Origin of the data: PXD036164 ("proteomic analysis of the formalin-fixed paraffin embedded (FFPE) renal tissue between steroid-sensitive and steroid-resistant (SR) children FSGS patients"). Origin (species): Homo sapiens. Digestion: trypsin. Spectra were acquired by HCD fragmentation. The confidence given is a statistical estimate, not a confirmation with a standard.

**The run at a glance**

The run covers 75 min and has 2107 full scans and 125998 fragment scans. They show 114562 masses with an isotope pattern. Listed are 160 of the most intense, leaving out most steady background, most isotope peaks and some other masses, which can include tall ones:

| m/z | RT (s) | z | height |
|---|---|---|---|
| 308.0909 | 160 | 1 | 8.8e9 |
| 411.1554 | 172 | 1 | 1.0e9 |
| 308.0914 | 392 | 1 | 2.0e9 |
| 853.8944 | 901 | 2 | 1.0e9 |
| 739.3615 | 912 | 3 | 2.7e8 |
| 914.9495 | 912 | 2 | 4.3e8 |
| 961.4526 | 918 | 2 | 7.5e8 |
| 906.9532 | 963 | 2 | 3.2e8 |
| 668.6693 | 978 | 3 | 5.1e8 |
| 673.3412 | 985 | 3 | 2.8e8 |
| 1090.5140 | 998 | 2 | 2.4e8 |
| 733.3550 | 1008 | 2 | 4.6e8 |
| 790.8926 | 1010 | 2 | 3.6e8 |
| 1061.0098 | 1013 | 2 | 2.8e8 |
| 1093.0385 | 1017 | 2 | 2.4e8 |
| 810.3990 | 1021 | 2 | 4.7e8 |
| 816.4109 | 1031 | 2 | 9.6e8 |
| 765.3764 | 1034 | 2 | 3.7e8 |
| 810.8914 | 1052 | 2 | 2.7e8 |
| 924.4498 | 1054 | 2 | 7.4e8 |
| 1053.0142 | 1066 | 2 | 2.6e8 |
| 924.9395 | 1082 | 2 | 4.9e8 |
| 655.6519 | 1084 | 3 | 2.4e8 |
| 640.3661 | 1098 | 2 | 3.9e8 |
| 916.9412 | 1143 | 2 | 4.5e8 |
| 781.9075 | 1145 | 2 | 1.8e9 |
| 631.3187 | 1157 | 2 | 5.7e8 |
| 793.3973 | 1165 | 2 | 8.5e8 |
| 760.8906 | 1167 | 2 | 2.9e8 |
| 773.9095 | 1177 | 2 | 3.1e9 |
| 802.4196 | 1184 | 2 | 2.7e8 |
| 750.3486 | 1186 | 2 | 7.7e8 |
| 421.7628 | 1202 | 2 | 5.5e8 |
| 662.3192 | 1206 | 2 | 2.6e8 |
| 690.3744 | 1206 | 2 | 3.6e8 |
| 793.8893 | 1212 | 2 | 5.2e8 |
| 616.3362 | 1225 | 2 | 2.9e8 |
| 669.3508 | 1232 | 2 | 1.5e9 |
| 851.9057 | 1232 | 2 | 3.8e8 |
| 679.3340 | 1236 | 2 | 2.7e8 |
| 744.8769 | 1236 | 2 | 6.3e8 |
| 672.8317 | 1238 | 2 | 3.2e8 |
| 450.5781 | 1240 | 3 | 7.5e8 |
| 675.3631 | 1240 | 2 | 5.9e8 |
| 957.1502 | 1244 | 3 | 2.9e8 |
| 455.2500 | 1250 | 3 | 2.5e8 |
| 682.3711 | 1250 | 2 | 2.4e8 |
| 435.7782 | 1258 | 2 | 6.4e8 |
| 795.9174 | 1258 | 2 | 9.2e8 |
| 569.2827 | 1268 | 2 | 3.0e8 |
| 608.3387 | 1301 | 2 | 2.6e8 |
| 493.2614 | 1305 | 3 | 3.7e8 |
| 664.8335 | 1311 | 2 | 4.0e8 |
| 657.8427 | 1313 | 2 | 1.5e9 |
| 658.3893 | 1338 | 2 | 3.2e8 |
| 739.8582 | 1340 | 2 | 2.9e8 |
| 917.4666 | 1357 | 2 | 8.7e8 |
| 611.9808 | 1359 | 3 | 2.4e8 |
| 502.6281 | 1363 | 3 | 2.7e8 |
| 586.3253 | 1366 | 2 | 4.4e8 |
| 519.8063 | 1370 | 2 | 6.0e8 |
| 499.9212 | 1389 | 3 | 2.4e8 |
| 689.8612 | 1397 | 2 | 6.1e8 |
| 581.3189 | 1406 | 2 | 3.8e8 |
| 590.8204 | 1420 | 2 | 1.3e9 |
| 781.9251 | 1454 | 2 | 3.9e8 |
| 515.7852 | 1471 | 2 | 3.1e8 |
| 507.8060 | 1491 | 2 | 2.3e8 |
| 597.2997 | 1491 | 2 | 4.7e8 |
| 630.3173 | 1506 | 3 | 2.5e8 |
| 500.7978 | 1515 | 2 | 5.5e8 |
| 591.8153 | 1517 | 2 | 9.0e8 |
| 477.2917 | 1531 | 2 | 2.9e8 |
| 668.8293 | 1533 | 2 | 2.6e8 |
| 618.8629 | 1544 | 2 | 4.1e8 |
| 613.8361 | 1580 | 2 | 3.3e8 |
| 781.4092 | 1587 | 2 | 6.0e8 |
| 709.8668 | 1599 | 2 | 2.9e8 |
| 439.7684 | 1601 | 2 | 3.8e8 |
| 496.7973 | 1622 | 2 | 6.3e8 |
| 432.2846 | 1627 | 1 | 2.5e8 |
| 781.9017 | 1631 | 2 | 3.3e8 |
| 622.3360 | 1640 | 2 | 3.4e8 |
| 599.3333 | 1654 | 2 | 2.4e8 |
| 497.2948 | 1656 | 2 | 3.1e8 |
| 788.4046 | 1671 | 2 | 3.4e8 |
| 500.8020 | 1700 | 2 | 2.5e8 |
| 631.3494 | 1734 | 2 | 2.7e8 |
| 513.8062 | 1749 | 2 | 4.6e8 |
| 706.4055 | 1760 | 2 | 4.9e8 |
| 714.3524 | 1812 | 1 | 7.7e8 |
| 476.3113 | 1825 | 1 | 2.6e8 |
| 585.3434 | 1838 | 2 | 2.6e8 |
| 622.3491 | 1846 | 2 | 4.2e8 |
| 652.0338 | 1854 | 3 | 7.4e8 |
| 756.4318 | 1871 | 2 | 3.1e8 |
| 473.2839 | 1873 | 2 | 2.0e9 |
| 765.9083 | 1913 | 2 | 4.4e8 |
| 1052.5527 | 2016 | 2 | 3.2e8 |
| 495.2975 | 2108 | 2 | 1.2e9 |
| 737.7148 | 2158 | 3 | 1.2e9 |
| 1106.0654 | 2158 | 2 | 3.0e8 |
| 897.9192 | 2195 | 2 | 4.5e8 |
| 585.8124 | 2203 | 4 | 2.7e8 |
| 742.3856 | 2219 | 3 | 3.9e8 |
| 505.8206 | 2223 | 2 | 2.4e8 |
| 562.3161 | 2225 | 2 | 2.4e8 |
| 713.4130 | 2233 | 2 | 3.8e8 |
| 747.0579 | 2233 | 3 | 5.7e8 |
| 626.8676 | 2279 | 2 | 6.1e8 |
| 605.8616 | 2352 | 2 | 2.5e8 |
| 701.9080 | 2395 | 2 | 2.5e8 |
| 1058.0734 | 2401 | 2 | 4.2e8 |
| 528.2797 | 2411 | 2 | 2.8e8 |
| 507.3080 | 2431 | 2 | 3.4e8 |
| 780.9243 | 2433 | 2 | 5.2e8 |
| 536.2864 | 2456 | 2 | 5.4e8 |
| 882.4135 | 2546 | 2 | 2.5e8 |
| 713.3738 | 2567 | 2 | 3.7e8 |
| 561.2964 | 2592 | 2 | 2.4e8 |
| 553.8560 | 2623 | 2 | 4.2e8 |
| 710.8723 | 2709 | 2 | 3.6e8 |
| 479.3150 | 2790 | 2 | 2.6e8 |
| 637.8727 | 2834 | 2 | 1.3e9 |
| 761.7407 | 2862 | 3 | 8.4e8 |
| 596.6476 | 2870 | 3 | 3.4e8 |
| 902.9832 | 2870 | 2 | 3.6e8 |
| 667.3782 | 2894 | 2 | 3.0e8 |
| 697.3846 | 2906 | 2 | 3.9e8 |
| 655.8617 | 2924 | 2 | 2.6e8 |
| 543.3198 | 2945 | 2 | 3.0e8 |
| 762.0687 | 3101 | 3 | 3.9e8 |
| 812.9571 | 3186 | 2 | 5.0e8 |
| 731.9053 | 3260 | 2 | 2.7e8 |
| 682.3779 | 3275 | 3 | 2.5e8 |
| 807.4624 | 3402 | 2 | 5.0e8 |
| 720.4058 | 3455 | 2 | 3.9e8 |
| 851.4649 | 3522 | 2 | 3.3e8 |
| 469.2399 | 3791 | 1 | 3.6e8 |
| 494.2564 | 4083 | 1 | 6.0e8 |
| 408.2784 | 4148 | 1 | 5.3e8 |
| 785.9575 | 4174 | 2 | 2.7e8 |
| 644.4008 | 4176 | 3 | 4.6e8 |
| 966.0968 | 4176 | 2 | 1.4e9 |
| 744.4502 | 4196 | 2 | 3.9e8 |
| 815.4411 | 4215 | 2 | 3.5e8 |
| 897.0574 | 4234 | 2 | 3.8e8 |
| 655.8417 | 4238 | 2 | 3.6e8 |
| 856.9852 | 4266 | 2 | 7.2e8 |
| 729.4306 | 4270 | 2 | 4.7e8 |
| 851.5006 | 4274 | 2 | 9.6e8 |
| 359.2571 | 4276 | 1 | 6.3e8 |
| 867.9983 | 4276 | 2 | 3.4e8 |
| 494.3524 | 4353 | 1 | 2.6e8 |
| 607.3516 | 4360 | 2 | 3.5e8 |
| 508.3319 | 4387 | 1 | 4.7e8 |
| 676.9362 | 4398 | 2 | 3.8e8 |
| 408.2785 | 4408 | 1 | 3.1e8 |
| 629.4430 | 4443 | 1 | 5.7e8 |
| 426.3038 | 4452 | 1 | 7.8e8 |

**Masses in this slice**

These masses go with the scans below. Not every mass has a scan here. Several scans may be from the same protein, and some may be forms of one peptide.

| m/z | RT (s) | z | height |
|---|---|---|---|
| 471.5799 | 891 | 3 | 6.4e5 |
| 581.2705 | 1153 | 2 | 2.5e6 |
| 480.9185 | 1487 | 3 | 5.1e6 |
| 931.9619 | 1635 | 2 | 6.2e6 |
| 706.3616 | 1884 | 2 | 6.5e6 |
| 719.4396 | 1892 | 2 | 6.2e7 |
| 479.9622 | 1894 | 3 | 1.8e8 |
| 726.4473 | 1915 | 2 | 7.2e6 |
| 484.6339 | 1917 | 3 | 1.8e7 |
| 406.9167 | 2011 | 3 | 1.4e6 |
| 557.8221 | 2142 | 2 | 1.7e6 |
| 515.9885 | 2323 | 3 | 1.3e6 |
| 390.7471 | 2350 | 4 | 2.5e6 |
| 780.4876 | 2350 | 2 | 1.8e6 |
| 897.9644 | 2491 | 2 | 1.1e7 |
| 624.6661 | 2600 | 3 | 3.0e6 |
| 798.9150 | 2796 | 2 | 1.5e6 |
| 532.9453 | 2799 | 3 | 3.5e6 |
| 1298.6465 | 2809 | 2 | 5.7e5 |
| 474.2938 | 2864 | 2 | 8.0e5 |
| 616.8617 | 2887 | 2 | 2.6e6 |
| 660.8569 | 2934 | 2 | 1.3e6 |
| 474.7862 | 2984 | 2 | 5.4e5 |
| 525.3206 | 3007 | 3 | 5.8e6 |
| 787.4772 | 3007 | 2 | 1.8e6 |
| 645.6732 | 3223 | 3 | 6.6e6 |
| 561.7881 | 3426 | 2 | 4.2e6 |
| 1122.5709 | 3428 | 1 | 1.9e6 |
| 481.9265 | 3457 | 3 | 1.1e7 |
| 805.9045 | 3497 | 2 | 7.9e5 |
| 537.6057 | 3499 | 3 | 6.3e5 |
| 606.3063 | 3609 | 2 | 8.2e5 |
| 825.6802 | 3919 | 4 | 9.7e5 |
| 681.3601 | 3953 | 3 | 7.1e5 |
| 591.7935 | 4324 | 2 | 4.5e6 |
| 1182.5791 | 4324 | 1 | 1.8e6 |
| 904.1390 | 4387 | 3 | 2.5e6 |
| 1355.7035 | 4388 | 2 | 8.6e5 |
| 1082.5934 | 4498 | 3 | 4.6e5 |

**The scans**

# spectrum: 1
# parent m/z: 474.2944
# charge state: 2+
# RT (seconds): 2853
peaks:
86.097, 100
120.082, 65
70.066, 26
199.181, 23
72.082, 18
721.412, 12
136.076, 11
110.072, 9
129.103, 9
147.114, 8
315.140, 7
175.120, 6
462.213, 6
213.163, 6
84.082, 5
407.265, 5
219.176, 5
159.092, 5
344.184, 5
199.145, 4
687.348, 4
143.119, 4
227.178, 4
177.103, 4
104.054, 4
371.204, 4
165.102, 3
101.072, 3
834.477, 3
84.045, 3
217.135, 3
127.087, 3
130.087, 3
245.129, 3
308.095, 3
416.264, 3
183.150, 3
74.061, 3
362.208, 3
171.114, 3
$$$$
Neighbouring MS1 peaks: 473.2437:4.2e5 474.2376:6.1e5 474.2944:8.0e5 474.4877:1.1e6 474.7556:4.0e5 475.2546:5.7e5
Top hit: IIWQFIK [95%]
Peak assignments: 147.114 y1, 407.265 y3, 721.412 y5, 227.178 b2, 129.103 y1-H2O, 130.087 y1-NH3, 199.181 a2, 84.045 immonium Q-NH3, 84.082 immonium K-NH3, 86.097 immonium L/I, 101.072 immonium Q, 120.082 immonium F, 159.092 immonium W

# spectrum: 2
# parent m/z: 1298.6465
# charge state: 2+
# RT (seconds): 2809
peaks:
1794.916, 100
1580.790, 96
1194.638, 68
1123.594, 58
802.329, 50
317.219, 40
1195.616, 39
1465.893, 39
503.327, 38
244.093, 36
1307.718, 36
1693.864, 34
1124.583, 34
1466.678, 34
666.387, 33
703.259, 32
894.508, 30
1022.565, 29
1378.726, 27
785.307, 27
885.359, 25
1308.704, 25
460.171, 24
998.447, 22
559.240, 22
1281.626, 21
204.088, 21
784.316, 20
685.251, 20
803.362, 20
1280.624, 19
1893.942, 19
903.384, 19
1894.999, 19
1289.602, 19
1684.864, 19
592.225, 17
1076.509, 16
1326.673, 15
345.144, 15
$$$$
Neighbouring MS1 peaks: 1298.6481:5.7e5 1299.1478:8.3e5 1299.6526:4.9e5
Top hit: DQTDDQVTIDSALATQK[+100.0160]YSVAVK [90%]
Peak assignments: 317.219 y3, 503.327 y5, 666.387 y6, 894.508 y7, 1022.565 y8, 1123.594 y9, 1194.638 y10, 1307.718 y11, 1580.790 y14, 1794.916 y16, 244.093 b2, 345.144 b3, 460.171 b4, 703.259 b6, 802.329 b7, 903.384 b8, 685.251 b6-H2O, 784.316 b7-H2O, 785.307 b7-NH3, 885.359 b8-H2O, 998.447 b9-H2O

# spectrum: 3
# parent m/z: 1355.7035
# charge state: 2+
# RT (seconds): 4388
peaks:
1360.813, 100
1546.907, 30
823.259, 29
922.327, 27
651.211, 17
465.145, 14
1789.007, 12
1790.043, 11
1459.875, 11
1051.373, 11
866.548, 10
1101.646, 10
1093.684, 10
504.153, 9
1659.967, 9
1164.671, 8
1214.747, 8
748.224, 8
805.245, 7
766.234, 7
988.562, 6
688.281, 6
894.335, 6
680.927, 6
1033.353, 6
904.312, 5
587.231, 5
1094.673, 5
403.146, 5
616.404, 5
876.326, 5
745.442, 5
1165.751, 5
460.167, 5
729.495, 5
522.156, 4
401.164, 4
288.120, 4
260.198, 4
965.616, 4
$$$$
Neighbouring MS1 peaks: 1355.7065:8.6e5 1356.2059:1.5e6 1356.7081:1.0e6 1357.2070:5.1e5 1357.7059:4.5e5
Top hit: C[+39.9949]GYTGEDGVEISVPVAGAVHLATAILK [70%]
Peak assignments: 260.198 y2, 616.404 y6, 729.495 y7, 866.548 y8, 965.616 y9, 1093.684 y11, 680.927 y14^2, 465.145 b4, 651.211 b6, 766.234 b7, 823.259 b8, 922.327 b9, 1051.373 b10, 504.153 b5-H2O, 748.224 b7-H2O, 805.245 b8-H2O, 904.312 b9-H2O, 1033.353 b10-H2O, 894.335 a9, 288.120 internal TGE, 403.146 internal TGED

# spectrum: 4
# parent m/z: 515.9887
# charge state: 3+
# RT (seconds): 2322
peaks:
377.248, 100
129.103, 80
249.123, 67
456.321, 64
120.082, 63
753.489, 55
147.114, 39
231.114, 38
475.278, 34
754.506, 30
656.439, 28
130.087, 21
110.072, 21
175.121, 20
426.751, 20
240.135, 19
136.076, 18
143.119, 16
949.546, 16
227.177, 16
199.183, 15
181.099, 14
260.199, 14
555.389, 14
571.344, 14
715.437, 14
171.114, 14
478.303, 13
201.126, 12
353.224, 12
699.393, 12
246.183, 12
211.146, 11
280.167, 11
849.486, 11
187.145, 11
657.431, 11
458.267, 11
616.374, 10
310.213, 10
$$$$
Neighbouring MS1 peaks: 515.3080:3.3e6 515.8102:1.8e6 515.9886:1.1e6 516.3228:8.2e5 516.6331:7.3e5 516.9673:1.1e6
Top hit: EKLILPHVDIQLK [99%]
Peak assignments: 147.114 y1, 260.199 y2, 616.374 y5, 715.437 y6, 426.751 y7^2, 949.546 y8, 475.278 y8^2, 129.103 y1-H2O, 130.087 y1-NH3, 240.135 b2-H2O, 353.224 b3-H2O, 571.344 b10-NH3^2, 110.072 immonium H
Probably co-isolated: EFPTVPLVK/2 at m/z 515.31, with 246.183 y2, 456.321 y4, 555.389 y5, 656.439 y6, 753.489 y7

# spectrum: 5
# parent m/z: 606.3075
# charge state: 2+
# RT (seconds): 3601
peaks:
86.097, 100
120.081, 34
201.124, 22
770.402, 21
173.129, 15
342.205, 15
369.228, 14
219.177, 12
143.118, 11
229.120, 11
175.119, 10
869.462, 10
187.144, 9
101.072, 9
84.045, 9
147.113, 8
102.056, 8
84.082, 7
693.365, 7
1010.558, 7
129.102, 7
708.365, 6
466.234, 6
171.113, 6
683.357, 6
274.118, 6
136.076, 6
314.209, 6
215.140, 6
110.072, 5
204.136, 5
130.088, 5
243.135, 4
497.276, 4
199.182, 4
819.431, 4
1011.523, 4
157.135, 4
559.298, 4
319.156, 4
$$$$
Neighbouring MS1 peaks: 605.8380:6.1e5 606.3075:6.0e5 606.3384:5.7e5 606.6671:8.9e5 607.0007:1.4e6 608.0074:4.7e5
Top hit: DIFQEIFD[+57.0215]K [70%]
Peak assignments: 147.113 y1, 319.156 y2, 466.234 y3, 708.365 y5, 229.120 b2, 129.102 y1-H2O, 130.088 y1-NH3, 201.124 a2, 215.140 internal EI-CO, 243.135 internal EI, 84.045 immonium E-H2O, 84.082 immonium K-NH3, 86.097 immonium L/I, 101.072 immonium Q, 102.056 immonium E, 120.081 immonium F

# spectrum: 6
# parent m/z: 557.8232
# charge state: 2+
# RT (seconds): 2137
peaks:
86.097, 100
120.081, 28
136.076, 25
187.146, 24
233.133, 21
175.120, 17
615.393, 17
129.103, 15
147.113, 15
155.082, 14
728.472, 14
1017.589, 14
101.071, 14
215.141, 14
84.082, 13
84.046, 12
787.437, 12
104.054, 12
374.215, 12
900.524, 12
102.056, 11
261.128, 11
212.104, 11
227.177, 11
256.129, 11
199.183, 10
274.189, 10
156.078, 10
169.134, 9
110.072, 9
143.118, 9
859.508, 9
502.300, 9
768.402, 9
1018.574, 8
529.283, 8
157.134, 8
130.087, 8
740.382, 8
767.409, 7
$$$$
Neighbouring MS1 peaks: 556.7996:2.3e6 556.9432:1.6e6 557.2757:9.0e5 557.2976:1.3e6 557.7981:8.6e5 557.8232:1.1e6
Top hit: PGTMLLVEVR [99%]
Peak assignments: 175.120 y1, 274.189 y2, 502.300 y4, 615.393 y5, 728.472 y6, 859.508 y7, 1017.589 y9, 155.082 b2, 256.129 b3, 84.046 immonium E-H2O, 86.097 immonium L/I, 102.056 immonium E, 104.054 immonium M

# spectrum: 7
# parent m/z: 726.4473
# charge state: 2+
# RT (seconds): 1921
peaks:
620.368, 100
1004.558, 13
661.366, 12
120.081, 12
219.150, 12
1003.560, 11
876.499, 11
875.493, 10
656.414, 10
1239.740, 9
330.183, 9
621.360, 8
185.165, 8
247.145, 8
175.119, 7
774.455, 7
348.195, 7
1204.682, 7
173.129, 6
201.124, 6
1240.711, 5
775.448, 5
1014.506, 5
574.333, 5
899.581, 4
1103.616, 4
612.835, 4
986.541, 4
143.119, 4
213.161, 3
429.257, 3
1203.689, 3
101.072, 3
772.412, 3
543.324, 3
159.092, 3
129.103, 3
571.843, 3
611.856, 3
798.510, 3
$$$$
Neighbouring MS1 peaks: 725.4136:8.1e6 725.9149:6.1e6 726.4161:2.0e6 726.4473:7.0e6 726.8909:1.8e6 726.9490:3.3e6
Top hit: LVPGWTK[+14.0157]PITIGR [85%]
Peak assignments: 175.119 y1, 656.414 y6, 798.510 y7, 899.581 y8, 543.324 y9^2, 571.843 y10^2, 1239.740 y11, 620.368 y11^2, 213.161 b2, 429.257 y4-NH3, 611.856 y11-NH3^2, 876.499 b8-NH3, 185.165 a2, 159.092 immonium W

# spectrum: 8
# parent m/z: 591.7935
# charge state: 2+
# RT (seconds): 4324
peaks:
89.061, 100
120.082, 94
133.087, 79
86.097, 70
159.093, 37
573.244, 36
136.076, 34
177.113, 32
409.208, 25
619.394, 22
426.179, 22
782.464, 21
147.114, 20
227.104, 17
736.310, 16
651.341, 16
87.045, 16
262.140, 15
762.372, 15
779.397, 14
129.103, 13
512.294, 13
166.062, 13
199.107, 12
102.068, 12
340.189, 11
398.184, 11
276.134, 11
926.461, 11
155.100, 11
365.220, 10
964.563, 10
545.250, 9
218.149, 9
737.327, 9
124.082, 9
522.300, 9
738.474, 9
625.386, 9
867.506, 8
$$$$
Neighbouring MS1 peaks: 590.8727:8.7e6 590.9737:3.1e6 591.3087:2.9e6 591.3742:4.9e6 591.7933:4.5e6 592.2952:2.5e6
Top hit: [+27.9949]-DIFQEIFDK [85%]
Peak assignments: 147.114 y1, 262.140 y2, 409.208 y3, 522.300 y4, 651.341 y5, 779.397 y6, 926.461 y7, 129.103 y1-H2O, 762.372 y6-NH3, 86.097 immonium L/I, 120.082 immonium F

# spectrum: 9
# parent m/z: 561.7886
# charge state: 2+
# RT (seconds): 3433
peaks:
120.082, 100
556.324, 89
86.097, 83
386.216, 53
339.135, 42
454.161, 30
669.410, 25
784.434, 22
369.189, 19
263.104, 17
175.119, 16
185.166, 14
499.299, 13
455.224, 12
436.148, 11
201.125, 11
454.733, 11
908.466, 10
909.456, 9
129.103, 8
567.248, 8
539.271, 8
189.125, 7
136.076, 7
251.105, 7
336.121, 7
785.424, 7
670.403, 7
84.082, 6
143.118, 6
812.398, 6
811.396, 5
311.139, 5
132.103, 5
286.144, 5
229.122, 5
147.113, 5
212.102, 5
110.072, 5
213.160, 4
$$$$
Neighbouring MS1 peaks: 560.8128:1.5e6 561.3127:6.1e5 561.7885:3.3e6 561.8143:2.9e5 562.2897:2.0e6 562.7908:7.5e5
Top hit: [+27.9949]-YFDLGLPNR [85%]
Peak assignments: 175.119 y1, 386.216 y3, 499.299 y4, 556.324 y5, 669.410 y6, 784.434 y7, 339.135 b2, 454.161 b3, 567.248 b4, 369.189 y3-NH3, 436.148 b3-H2O, 311.139 a2, 212.102 internal PN, 263.104 internal FD, 86.097 immonium L/I, 120.082 immonium F, 136.076 immonium Y

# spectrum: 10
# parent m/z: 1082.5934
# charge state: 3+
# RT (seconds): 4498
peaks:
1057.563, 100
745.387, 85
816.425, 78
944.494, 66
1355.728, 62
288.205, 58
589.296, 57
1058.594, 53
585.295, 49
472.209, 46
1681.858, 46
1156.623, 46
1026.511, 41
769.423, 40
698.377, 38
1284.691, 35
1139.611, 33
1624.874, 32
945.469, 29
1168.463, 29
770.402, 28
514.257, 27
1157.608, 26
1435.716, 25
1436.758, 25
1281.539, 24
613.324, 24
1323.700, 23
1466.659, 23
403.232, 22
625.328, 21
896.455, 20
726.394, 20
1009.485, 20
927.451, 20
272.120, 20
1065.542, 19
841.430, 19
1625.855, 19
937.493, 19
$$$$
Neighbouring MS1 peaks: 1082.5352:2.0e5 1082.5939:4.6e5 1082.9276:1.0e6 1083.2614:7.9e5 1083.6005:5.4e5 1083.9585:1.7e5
Top hit: DVGLEVLDNALLALQGPTAAQVLQAGVADDLR [99%]
Peak assignments: 288.205 y2, 403.232 y3, 589.296 y5, 745.387 y7, 816.425 y8, 944.494 y9, 1057.563 y10, 1156.623 y11, 1284.691 y12, 1355.728 y13, 1624.874 y16, 1681.858 y17, 272.120 b3, 514.257 b5, 613.324 b6, 726.394 b7, 841.430 b8, 1026.511 b10, 1139.611 b11, 1323.700 b13, 927.451 y9-NH3, 896.455 y18-H2O^2, 1009.485 b10-NH3

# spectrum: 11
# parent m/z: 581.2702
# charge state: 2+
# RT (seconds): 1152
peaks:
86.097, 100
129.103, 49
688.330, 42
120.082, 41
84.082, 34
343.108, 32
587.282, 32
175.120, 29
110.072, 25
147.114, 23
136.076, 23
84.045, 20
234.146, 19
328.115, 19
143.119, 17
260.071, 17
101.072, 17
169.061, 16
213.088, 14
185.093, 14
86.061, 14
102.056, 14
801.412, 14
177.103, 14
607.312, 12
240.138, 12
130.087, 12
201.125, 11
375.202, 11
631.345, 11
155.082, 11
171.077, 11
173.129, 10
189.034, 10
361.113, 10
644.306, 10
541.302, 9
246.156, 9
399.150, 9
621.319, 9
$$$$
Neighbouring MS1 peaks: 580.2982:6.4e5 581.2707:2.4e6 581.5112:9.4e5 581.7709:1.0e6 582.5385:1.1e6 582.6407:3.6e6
Top hit: [+27.9949]-C[+57.0215]ATITPDEAR [90%]
Peak assignments: 175.120 y1, 246.156 y2, 375.202 y3, 587.282 y5, 688.330 y6, 801.412 y7, 189.034 b1, 260.071 b2, 361.113 b3, 343.108 b3-H2O, 84.045 immonium E-H2O, 86.097 immonium L/I, 102.056 immonium E

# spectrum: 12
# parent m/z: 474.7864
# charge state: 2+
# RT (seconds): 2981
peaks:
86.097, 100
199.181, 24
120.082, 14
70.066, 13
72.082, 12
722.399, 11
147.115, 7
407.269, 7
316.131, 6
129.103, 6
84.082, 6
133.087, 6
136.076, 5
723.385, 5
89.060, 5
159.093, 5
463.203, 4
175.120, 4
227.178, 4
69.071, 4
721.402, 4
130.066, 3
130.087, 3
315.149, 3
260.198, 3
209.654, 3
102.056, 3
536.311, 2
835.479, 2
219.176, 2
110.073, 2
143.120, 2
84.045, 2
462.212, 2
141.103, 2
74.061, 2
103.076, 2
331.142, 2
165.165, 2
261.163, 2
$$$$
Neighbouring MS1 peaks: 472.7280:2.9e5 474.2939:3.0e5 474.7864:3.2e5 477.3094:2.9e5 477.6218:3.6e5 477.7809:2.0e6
Compared with scan 1, this peptide measures about 0.98 Da heavier. Shared peaks include that scan's b2, y1 and y3. Shifted by that mass: scan 1's y5 to 722.399.
Top hit: IIWQ[+0.9840]FIK [99%]
Peak assignments: 147.115 y1, 260.198 y2, 407.269 y3, 536.311 y4, 722.399 y5, 835.479 y6, 227.178 b2, 129.103 y1-H2O, 130.087 y1-NH3, 199.181 a2, 261.163 internal FI, 316.131 internal WQ[+0.9840], 463.203 internal WQ[+0.9840]F, 84.082 immonium K-NH3, 86.097 immonium L/I, 120.082 immonium F, 159.093 immonium W

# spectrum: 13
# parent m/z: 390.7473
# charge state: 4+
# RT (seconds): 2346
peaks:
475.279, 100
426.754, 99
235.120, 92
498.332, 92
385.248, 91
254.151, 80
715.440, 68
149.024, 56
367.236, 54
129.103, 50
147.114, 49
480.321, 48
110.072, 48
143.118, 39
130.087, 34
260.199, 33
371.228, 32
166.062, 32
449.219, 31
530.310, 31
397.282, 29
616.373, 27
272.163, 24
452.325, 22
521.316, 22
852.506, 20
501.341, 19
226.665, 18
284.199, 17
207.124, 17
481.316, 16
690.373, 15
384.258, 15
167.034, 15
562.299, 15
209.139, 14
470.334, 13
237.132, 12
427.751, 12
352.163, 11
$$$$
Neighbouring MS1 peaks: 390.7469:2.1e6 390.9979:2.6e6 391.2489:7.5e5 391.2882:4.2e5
Relative to scan 4, this peptide measures about 14.02 Da heavier. Shared peaks include scan 4's y1, y2, y5, y6, y7^2 and y8^2.
Top hit: EK[+14.0157]LILPHVDIQLK [65%]; else E[+14.0157]KLILPHVDIQLK [25%]
Positional isomers that this scan does not fully resolve.
Peak assignments for the leading candidate: 147.114 y1, 260.199 y2, 501.341 y4, 616.373 y5, 715.440 y6, 852.506 y7, 426.754 y7^2, 475.279 y8^2, 272.163 b2, 385.248 b3, 498.332 b4, 530.310 b9^2, 129.103 y1-H2O, 130.087 y1-NH3, 371.228 y3-NH3, 254.151 b2-H2O, 367.236 b3-H2O, 480.321 b4-H2O, 521.316 b9-H2O^2, 470.334 a4, 207.124 internal PH-CO, 235.120 internal PH, 352.163 internal HVD, 449.219 internal PHVD, 562.299 internal PHVDI, 110.072 immonium H

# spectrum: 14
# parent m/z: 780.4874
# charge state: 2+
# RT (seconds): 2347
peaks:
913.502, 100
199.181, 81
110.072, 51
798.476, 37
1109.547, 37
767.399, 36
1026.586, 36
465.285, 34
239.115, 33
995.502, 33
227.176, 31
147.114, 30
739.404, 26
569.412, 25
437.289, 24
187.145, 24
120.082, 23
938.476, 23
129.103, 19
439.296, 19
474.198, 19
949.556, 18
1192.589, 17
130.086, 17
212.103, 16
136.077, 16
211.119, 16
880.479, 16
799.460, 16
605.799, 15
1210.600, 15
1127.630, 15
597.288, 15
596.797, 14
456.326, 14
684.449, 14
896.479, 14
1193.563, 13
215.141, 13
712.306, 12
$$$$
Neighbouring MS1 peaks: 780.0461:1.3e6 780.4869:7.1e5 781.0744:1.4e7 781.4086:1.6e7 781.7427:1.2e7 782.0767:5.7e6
Top hit: no peptide assigned

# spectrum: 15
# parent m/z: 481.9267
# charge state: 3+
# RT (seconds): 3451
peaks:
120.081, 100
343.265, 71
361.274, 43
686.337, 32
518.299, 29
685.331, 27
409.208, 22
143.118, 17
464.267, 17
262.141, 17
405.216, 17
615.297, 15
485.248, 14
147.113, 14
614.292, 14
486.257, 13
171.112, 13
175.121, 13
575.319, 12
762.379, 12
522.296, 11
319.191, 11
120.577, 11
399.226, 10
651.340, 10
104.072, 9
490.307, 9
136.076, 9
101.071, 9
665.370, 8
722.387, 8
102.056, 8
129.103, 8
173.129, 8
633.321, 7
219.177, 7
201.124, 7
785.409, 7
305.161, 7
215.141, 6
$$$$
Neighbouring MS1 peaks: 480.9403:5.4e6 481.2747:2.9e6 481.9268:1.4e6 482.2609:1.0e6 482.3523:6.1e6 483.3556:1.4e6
Against scan 8, the neutral mass is about 261.19 Da heavier. The peaks in common include scan 8's y1, y2, y3, y4 and y5.
Top hit: FK[+14.0157]DIFQEIFDK [70%]; else FKD[+14.0157]IFQEIFDK [20%]
Positional isomers that this scan does not fully resolve.
Peak assignments for the leading candidate: 147.113 y1, 262.141 y2, 409.208 y3, 522.296 y4, 651.340 y5, 405.216 b3, 518.299 b4, 665.370 b5, 129.103 y1-H2O, 633.321 y5-H2O, 762.379 y6-NH3, 490.307 a4, 722.387 p^2, 101.071 immonium Q, 102.056 immonium E, 120.081 immonium F

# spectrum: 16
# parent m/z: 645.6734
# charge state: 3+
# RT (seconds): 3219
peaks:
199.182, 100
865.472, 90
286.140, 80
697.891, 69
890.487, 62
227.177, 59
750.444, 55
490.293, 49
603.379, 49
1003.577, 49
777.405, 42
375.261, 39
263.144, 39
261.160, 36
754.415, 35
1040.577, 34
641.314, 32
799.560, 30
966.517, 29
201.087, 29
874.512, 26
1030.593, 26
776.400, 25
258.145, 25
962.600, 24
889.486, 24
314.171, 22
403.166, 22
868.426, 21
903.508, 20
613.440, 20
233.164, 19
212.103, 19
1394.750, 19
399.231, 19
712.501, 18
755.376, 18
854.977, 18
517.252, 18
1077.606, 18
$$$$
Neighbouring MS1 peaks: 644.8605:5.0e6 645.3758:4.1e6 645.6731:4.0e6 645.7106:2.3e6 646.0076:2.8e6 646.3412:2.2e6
Top hit: unidentified

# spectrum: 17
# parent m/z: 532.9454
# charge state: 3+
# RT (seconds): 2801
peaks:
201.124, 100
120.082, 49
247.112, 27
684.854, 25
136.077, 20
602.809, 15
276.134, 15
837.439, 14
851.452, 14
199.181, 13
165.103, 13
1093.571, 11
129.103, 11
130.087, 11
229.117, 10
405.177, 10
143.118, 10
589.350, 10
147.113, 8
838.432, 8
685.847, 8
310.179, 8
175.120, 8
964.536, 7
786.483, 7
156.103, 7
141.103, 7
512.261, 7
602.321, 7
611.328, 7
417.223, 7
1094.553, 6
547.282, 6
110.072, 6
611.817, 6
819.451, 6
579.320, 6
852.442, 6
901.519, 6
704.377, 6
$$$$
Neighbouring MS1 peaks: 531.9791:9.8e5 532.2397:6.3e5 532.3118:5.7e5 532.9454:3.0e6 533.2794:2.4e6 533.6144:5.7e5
Top hit: DIFQEIFDK[+14.0157]HYK [85%]
Peak assignments: 147.113 y1, 310.179 y2, 589.350 y4, 704.377 y5, 851.452 y6, 964.536 y7, 1093.571 y8, 547.282 y8^2, 611.328 y9^2, 684.854 y10^2, 229.117 b2, 129.103 y1-H2O, 130.087 y1-NH3, 417.223 y6-H2O^2, 602.321 y9-H2O^2, 602.809 y9-NH3^2, 201.124 a2, 276.134 internal FQ, 405.177 internal FQE, 110.072 immonium H, 120.082 immonium F, 136.077 immonium Y

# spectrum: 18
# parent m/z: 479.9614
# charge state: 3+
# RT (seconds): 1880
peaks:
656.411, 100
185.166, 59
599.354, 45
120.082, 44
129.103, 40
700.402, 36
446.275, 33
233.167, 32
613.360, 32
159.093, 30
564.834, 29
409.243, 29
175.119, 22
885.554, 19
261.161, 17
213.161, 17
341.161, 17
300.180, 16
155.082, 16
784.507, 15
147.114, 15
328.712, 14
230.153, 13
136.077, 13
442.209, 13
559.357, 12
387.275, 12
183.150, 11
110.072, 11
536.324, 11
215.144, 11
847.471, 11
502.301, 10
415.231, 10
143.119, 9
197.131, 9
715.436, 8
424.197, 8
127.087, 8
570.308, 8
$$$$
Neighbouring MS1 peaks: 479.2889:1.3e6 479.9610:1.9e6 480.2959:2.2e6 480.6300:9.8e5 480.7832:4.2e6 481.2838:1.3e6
Against scan 7, this peptide measures about 14.02 Da lighter. The peaks in common include scan 7's b2, y1 and y6. Shifted by that mass, divided by the ion's charge: scan 7's y7 to 784.507, y8 to 885.554, y9^2 to 536.324, y10^2 to 564.834, y11^2 to 613.360.
Top hit: LVPGWTKPITIGR [99%]
Peak assignments: 175.119 y1, 446.275 y4, 559.357 y5, 656.411 y6, 328.712 y6^2, 784.507 y7, 885.554 y8, 536.324 y9^2, 564.834 y10^2, 613.360 y11^2, 409.243 y11^3, 213.161 b2, 185.166 a2, 127.087 internal PG-CO, 155.082 internal PG, 197.131 internal VP, 230.153 internal TK, 341.161 internal PGW, 442.209 internal PGWT, 570.308 internal PGWTK, 159.093 immonium W
Probably co-isolated: LFTPDVIR/2 at m/z 480.78, with 261.161 b2, 387.275 y3, 502.301 y4, 599.354 y5, 700.402 y6, 847.471 y7

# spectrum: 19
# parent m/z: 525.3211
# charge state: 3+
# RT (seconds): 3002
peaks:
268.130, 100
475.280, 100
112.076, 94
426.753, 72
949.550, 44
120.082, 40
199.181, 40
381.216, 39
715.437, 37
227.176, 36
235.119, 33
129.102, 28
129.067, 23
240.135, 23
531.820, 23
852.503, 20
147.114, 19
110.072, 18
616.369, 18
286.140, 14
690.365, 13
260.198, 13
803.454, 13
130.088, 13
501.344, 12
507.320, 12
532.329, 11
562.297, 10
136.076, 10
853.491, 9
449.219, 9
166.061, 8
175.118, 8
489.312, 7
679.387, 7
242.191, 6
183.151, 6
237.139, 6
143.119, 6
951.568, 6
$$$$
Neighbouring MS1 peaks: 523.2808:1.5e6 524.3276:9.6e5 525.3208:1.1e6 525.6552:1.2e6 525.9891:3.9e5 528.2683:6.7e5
Relative to scan 4, the neutral mass is about 28.00 Da heavier. Recurring here: that scan's y1, y2, y5, y6, y7^2, y8 and y8^2.
Top hit: EK[+27.9949]LILPHVDIQLK [85%]
Peak assignments: 147.114 y1, 260.198 y2, 501.344 y4, 616.369 y5, 715.437 y6, 852.503 y7, 426.753 y7^2, 949.550 y8, 475.280 y8^2, 531.820 y9^2, 286.140 b2, 129.102 y1-H2O, 130.088 y1-NH3, 268.130 b2-H2O, 381.216 b3-H2O, 199.181 internal LI-CO, 227.176 internal LI, 235.119 internal PH, 449.219 internal PHVD, 562.297 internal PHVDI, 690.365 internal PHVDIQ, 110.072 immonium H

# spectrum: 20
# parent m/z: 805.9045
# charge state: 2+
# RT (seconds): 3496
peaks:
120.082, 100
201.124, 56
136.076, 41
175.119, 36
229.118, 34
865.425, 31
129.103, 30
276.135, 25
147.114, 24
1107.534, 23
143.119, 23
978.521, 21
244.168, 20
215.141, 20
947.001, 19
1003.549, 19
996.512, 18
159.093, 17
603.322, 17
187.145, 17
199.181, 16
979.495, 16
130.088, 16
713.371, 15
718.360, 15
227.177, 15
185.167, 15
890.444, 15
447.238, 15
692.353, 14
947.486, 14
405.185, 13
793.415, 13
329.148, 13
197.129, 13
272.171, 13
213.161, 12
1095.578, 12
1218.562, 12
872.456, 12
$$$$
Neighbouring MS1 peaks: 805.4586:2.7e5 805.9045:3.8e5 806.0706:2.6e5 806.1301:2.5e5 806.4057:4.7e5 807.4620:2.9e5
Against scan 17, this peptide measures about 13.98 Da heavier. Recurring here: that scan's b2 and y1. Moved by the same mass: scan 17's y4 to 603.322, y5 to 718.360, y6 to 865.425, y7 to 978.521, y8 to 1107.534.
Top hit: DIFQEIFDK[+27.9949]HYK [90%]
Peak assignments: 147.114 y1, 447.238 y3, 603.322 y4, 718.360 y5, 865.425 y6, 978.521 y7, 1107.534 y8, 229.118 b2, 129.103 y1-H2O, 130.088 y1-NH3, 1218.562 y9-NH3, 201.124 a2, 276.135 internal FQ, 120.082 immonium F, 136.076 immonium Y

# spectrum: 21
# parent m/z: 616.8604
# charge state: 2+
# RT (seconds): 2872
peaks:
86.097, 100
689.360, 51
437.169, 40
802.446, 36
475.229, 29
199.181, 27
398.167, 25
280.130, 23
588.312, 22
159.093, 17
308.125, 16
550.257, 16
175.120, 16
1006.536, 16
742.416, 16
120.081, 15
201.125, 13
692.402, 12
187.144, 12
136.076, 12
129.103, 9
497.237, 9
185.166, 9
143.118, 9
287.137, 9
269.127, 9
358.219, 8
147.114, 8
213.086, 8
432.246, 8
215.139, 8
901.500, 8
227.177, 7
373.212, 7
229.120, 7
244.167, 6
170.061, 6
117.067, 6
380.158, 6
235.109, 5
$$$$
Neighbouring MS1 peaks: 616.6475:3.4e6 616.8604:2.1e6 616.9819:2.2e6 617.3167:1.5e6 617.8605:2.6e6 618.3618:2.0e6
Relative to scan 1, the neutral mass is about 285.13 Da heavier. Shared peaks include scan 1's b2 and y1. Shifted by that mass: that scan's y3 to 692.402 (y5 here), y5 to 1006.536 (y7 here).
Top hit: IIWQFIK[+27.9949]EK [90%]
Peak assignments: 147.114 y1, 432.246 y3, 692.402 y5, 1006.536 y7, 227.177 b2, 129.103 y1-H2O, 802.446 y6-H2O, 199.181 a2, 86.097 immonium L/I, 120.081 immonium F, 159.093 immonium W

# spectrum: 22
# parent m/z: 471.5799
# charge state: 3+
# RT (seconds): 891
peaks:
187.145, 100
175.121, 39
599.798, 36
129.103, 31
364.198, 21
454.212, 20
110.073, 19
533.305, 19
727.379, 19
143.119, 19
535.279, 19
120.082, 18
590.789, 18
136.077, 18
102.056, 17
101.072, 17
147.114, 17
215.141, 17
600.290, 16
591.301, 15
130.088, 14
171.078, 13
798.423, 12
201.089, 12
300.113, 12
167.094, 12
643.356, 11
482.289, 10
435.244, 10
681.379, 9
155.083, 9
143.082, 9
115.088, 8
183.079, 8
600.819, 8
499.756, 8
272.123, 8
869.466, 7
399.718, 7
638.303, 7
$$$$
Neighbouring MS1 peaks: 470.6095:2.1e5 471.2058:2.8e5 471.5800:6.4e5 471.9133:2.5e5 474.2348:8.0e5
Top hit: TIEAEAAH[+57.0215]GTVTR [75%]
Peak assignments: 175.121 y1, 533.305 y5, 727.379 y6, 364.198 y6^2, 798.423 y7, 399.718 y7^2, 869.466 y8, 435.244 y8^2, 499.756 y9^2, 535.279 y10^2, 599.798 y11^2, 215.141 b2, 590.789 y11-H2O^2, 187.145 a2, 115.088 internal AA-CO, 143.082 internal AA, 183.079 internal EA-H2O, 201.089 internal EA, 102.056 immonium E, 110.073 immonium H

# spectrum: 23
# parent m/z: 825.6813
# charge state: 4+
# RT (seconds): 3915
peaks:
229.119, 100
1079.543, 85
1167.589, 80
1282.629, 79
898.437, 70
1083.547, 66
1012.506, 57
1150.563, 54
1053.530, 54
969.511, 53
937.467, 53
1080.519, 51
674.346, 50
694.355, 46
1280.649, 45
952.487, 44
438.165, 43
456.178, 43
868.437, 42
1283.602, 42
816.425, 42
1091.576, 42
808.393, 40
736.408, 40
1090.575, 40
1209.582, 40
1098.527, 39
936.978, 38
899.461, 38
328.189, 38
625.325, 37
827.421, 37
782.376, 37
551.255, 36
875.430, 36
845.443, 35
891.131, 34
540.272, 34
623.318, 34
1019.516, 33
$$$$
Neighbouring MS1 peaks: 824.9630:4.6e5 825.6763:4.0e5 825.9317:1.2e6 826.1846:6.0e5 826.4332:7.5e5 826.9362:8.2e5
Top hit: DLAGC[+57.0215]IHGLSNVK[+14.0157]LNEHFLNTTDFLDTIK [25%]; else DLAGC[+57.0215]IHGLSNVKLNE[+14.0157]HFLNTTDFLDTIK [10%]
Positional isomers that this scan does not fully resolve.
Peak assignments for the leading candidate: 952.487 y8, 1053.530 y9, 1167.589 y10, 1280.649 y11, 229.119 b2, 937.467 b9, 868.437 b16^2, 936.978 b17^2, 1282.629 b23^2, 1150.563 y10-NH3

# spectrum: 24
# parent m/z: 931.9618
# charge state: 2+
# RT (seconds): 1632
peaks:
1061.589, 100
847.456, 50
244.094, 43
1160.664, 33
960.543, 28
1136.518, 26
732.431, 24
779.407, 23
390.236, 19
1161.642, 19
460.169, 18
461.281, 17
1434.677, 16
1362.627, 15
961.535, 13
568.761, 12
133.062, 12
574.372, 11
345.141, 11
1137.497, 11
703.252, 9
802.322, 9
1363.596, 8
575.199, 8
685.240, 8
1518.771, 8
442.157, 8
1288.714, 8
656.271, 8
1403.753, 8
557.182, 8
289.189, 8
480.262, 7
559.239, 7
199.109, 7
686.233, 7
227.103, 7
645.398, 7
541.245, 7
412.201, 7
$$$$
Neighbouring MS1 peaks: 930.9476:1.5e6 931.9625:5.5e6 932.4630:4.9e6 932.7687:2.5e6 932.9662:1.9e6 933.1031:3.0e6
Top hit: unidentified

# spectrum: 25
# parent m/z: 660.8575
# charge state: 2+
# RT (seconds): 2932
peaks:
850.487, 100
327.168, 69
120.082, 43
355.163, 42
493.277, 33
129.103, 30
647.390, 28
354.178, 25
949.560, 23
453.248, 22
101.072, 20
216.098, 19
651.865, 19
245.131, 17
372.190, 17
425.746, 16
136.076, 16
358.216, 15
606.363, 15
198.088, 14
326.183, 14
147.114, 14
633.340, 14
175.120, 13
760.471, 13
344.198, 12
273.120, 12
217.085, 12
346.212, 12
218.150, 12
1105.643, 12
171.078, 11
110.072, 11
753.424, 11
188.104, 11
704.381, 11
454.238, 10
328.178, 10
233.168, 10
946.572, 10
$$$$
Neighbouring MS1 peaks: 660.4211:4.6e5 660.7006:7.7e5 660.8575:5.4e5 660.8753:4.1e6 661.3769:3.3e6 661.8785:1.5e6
Top hit: SESAWLPVYIR [90%]
Peak assignments: 175.120 y1, 647.390 y5, 760.471 y6, 217.085 b2, 136.076 immonium Y
Probably co-isolated: QSGVVPFIFQAK/2 at m/z 660.88, with 147.114 y1, 216.098 b2, 218.150 y2, 273.120 b3, 372.190 b4, 493.277 y4, 606.363 y5, 753.424 y6, 850.487 y7, 1105.643 y10

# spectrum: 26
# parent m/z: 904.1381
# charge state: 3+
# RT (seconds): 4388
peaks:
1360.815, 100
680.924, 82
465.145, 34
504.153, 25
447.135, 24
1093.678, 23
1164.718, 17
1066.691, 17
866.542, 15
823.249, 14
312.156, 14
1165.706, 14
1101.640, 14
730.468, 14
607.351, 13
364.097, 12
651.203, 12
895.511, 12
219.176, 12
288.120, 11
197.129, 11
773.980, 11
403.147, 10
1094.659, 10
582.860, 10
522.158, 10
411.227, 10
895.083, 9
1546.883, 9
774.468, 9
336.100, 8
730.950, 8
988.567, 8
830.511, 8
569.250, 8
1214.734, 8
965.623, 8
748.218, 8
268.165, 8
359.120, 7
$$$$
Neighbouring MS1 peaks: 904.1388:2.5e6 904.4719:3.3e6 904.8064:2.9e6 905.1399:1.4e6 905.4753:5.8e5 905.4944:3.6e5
Top hit: C[+39.9949]GYTGEDGVEISVPVAGAVHLATAILK [70%]
Peak assignments: 866.542 y8, 965.623 y9, 1093.678 y11, 1164.718 y12, 582.860 y12^2, 1360.815 y14, 680.924 y14^2, 730.468 y15^2, 773.980 y16^2, 830.511 y17^2, 364.097 b3, 465.145 b4, 522.158 b5, 651.203 b6, 823.249 b8, 447.135 b4-H2O, 504.153 b5-H2O, 748.218 b7-H2O, 336.100 a3, 197.129 internal VP, 268.165 internal PVA, 288.120 internal TGE, 359.120 internal GEDG, 403.147 internal TGED

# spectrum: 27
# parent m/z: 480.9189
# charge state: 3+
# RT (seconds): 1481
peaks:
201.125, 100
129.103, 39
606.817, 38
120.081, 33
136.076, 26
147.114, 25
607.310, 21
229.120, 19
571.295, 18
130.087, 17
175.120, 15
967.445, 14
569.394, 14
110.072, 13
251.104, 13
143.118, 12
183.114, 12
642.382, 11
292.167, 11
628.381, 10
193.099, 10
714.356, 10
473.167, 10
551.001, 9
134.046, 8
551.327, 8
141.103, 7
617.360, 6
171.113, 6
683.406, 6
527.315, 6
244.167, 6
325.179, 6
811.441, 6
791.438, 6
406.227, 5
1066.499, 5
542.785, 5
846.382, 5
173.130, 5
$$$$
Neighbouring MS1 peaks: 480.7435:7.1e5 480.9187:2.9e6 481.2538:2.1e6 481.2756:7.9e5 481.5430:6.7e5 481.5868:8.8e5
Top hit: DLAGC[+57.0215]IH[+57.0215]GLSNVK [75%]
Peak assignments: 147.114 y1, 617.360 y6, 811.441 y7, 406.227 y7^2, 542.785 y9^2, 571.295 y10^2, 606.817 y11^2, 229.120 b2, 129.103 y1-H2O, 130.087 y1-NH3, 201.125 a2, 143.118 internal GL-CO, 171.113 internal GL, 110.072 immonium H

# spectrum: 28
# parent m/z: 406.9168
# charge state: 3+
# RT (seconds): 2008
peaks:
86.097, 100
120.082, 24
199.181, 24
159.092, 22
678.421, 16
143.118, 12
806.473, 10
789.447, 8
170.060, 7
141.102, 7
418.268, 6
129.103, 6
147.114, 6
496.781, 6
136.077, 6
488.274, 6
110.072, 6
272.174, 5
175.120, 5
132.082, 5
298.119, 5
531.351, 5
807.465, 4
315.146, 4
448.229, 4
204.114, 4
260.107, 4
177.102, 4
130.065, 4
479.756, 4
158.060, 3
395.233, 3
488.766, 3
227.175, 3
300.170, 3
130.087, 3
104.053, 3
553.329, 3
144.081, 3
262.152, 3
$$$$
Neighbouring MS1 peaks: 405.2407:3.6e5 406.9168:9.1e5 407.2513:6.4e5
Compared with scan 21, this peptide measures about 13.98 Da lighter. Recurring here: that scan's b2 and y1. Shifted by that mass: scan 21's y3 to 418.268, y5 to 678.421.
Top hit: IIWQFIK[+14.0157]EK [65%]; else IIWQFIKE[+14.0157]K [25%]
Positional isomers that this scan does not fully resolve.
Peak assignments for the leading candidate: 147.114 y1, 418.268 y3, 531.351 y4, 678.421 y5, 806.473 y6, 496.781 y7^2, 553.329 y8^2, 227.175 b2, 129.103 y1-H2O, 130.087 y1-NH3, 789.447 y6-NH3, 395.233 y6-NH3^2, 488.274 y7-NH3^2, 199.181 a2, 272.174 internal IW-CO, 300.170 internal IW, 315.146 internal WQ, 86.097 immonium L/I, 120.082 immonium F, 159.092 immonium W

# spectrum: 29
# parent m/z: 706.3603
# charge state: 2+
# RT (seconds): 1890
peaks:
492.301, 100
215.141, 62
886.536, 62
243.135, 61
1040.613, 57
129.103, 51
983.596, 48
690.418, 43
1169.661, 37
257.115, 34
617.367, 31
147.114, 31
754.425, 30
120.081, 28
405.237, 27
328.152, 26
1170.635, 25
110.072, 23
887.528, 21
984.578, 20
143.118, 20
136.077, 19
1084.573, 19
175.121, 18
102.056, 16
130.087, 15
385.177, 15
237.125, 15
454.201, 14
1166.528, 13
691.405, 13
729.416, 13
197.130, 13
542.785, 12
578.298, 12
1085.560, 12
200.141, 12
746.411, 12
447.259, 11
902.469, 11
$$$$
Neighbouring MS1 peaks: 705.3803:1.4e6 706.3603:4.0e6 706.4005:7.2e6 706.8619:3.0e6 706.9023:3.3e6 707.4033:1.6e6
Top hit: [+27.9949]-DLAGC[+57.0215]IHGLSNVK [80%]
Peak assignments: 147.114 y1, 447.259 y4, 617.367 y6, 754.425 y7, 1084.573 y10, 542.785 y10^2, 578.298 y11^2, 257.115 b2, 328.152 b3, 385.177 b4, 1166.528 b11, 129.103 y1-H2O, 130.087 y1-NH3, 110.072 immonium H

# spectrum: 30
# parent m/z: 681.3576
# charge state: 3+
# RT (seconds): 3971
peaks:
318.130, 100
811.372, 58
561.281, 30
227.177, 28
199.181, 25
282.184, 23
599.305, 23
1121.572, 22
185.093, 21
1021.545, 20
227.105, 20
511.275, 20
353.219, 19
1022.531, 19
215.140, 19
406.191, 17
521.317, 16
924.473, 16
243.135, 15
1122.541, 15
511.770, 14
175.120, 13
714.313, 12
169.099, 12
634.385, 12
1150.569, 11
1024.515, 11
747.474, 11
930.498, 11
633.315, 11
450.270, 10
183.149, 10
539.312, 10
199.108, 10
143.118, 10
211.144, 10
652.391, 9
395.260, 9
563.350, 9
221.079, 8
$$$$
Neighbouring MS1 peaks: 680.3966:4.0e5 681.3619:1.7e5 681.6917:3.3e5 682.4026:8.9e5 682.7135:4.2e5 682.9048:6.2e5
Top hit: ELVYTITTPPFFSFSHR [90%]
Peak assignments: 175.120 y1, 633.315 y5, 1024.515 y8, 1121.572 y9, 561.281 y9^2, 243.135 b2, 215.140 a2

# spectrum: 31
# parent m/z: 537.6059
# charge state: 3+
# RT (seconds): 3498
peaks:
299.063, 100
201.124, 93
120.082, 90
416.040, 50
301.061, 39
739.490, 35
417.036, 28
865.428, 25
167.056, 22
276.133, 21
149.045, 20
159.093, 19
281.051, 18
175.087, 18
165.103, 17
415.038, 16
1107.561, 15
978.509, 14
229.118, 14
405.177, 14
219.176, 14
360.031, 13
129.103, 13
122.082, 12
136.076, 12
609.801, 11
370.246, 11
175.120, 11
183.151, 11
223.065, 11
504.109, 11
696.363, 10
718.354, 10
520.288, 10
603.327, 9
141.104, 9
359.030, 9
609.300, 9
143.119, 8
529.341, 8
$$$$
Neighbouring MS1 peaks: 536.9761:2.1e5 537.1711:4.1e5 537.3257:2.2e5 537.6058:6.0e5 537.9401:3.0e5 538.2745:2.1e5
The same neutral mass as scan 20, at another charge and at about the same time. Shared peaks include that scan's b2, y4, y5, y6 and y7.
Top hit: DIFQEIFDK[+27.9949]HYK [90%]
Peak assignments: 603.327 y4, 718.354 y5, 865.428 y6, 978.509 y7, 1107.561 y8, 229.118 b2, 129.103 y1-H2O, 609.300 y9-H2O^2, 609.801 y9-NH3^2, 201.124 a2, 405.177 internal FQE, 120.082 immonium F, 136.076 immonium Y

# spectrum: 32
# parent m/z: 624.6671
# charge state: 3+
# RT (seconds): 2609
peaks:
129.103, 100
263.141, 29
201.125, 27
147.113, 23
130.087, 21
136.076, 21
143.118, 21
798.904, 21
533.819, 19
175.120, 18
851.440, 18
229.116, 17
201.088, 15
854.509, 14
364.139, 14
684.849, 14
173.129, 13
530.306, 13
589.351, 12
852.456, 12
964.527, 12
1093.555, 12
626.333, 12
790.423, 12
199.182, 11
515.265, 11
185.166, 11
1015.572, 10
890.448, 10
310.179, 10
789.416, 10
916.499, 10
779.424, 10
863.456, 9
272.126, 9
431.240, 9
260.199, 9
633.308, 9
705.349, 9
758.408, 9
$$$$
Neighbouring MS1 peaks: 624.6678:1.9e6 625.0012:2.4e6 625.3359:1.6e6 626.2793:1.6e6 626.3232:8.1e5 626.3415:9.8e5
Against scan 17, the neutral mass is about 275.17 Da heavier. The peaks in common include scan 17's y1, y2, y4, y6, y7, y8 and y10^2.
Top hit: FKDIFQEIFDK[+14.0157]HYK [85%]
Peak assignments: 147.113 y1, 310.179 y2, 589.351 y4, 851.440 y6, 964.527 y7, 1093.555 y8, 684.849 y10^2, 798.904 y12^2, 779.424 b6, 129.103 y1-H2O, 130.087 y1-NH3, 890.448 b7-H2O, 633.308 b10-H2O^2, 136.076 immonium Y

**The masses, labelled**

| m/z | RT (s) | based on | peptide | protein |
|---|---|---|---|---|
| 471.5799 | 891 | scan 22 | TIEAEAAH[+57.0215]GTVTR (uncertain) | IDH2, if the peptide is right |
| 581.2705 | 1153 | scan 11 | [+27.9949]-C[+57.0215]ATITPDEAR | IDH2 |
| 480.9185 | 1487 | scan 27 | DLAGC[+57.0215]IH[+57.0215]GLSNVK (uncertain) | IDH2, if the peptide is right |
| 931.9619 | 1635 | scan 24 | unknown | - |
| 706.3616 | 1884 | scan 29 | [+27.9949]-DLAGC[+57.0215]IHGLSNVK (uncertain) | IDH2, if the peptide is right |
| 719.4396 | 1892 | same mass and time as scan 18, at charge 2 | LVPGWTKPITIGR | IDH2 |
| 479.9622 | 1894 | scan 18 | LVPGWTKPITIGR | IDH2 |
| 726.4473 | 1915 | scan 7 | LVPGWTK[+14.0157]PITIGR | IDH2 |
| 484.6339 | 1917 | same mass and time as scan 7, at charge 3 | LVPGWTK[+14.0157]PITIGR | IDH2 |
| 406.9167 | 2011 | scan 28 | IIWQFIK[+14.0157]EK (site uncertain) | IDH2 |
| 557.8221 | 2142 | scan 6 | PGTMLLVEVR | AMT |
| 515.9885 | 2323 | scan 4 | EKLILPHVDIQLK | IDH2 |
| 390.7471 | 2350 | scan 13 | EK[+14.0157]LILPHVDIQLK (site uncertain) | IDH2 |
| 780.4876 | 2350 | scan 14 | unknown | - |
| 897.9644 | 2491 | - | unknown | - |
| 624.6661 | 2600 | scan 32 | FKDIFQEIFDK[+14.0157]HYK | IDH2 |
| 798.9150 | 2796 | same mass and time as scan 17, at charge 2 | DIFQEIFDK[+14.0157]HYK | IDH2 |
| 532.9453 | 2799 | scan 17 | DIFQEIFDK[+14.0157]HYK | IDH2 |
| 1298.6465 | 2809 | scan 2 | DQTDDQVTIDSALATQK[+100.0160]YSVAVK | IDH2 |
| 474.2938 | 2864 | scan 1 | IIWQFIK | IDH2 |
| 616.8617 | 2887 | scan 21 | IIWQFIK[+27.9949]EK | IDH2 |
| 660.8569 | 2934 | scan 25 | SESAWLPVYIR | FREM1 |
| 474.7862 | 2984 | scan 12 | IIWQ[+0.9840]FIK | IDH2 |
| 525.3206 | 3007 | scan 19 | EK[+27.9949]LILPHVDIQLK | IDH2 |
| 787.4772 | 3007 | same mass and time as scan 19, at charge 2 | EK[+27.9949]LILPHVDIQLK | IDH2 |
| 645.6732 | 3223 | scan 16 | unknown | - |
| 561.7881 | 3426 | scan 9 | [+27.9949]-YFDLGLPNR | IDH2 |
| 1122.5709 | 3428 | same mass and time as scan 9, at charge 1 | [+27.9949]-YFDLGLPNR | IDH2 |
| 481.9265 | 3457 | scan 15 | FK[+14.0157]DIFQEIFDK (site uncertain) | IDH2 |
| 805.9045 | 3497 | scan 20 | DIFQEIFDK[+27.9949]HYK | IDH2 |
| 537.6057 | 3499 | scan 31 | DIFQEIFDK[+27.9949]HYK | IDH2 |
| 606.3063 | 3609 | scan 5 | DIFQEIFD[+57.0215]K (uncertain) | IDH2, if the peptide is right |
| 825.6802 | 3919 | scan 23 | DLAGC[+57.0215]IHGLSNVK[+14.0157]LNEHFLNTTDFLDTIK (only a guess) | IDH2, if the peptide is right |
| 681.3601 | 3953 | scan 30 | ELVYTITTPPFFSFSHR | FREM1 |
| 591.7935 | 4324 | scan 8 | [+27.9949]-DIFQEIFDK | IDH2 |
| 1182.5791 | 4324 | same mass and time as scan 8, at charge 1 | [+27.9949]-DIFQEIFDK | IDH2 |
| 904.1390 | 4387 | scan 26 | C[+39.9949]GYTGEDGVEISVPVAGAVHLATAILK (uncertain) | AMT, if the peptide is right |
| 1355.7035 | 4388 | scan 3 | C[+39.9949]GYTGEDGVEISVPVAGAVHLATAILK (uncertain) | AMT, if the peptide is right |
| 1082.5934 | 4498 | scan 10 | DVGLEVLDNALLALQGPTAAQVLQAGVADDLR | AMT |

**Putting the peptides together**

- Scans 1, 2, 4, 7, 8, 9, 11, 12, 13, 15, 17, 18, 19, 20, 21, 28, 31 and 32: 11 peptides of Isocitrate dehydrogenase [NADP], mitochondrial (IDH2, P48735). These scans cover residues 61-122, 160-172 and 262-275 of its 452 residues. Scans 5, 22, 23, 27 and 29 may belong here too.
- Scans 6 and 10: 2 peptides of Aminomethyltransferase, mitochondrial (AMT, P48728). These scans cover residues 169-200 and 372-381 of its 403 residues. Scans 3 and 26 may belong here too.
- Scans 25 and 30: 2 peptides of FRAS1-related extracellular matrix protein 1 (FREM1, Q5H8C1). These scans cover residues 277-287 and 677-693 of its 2179 residues.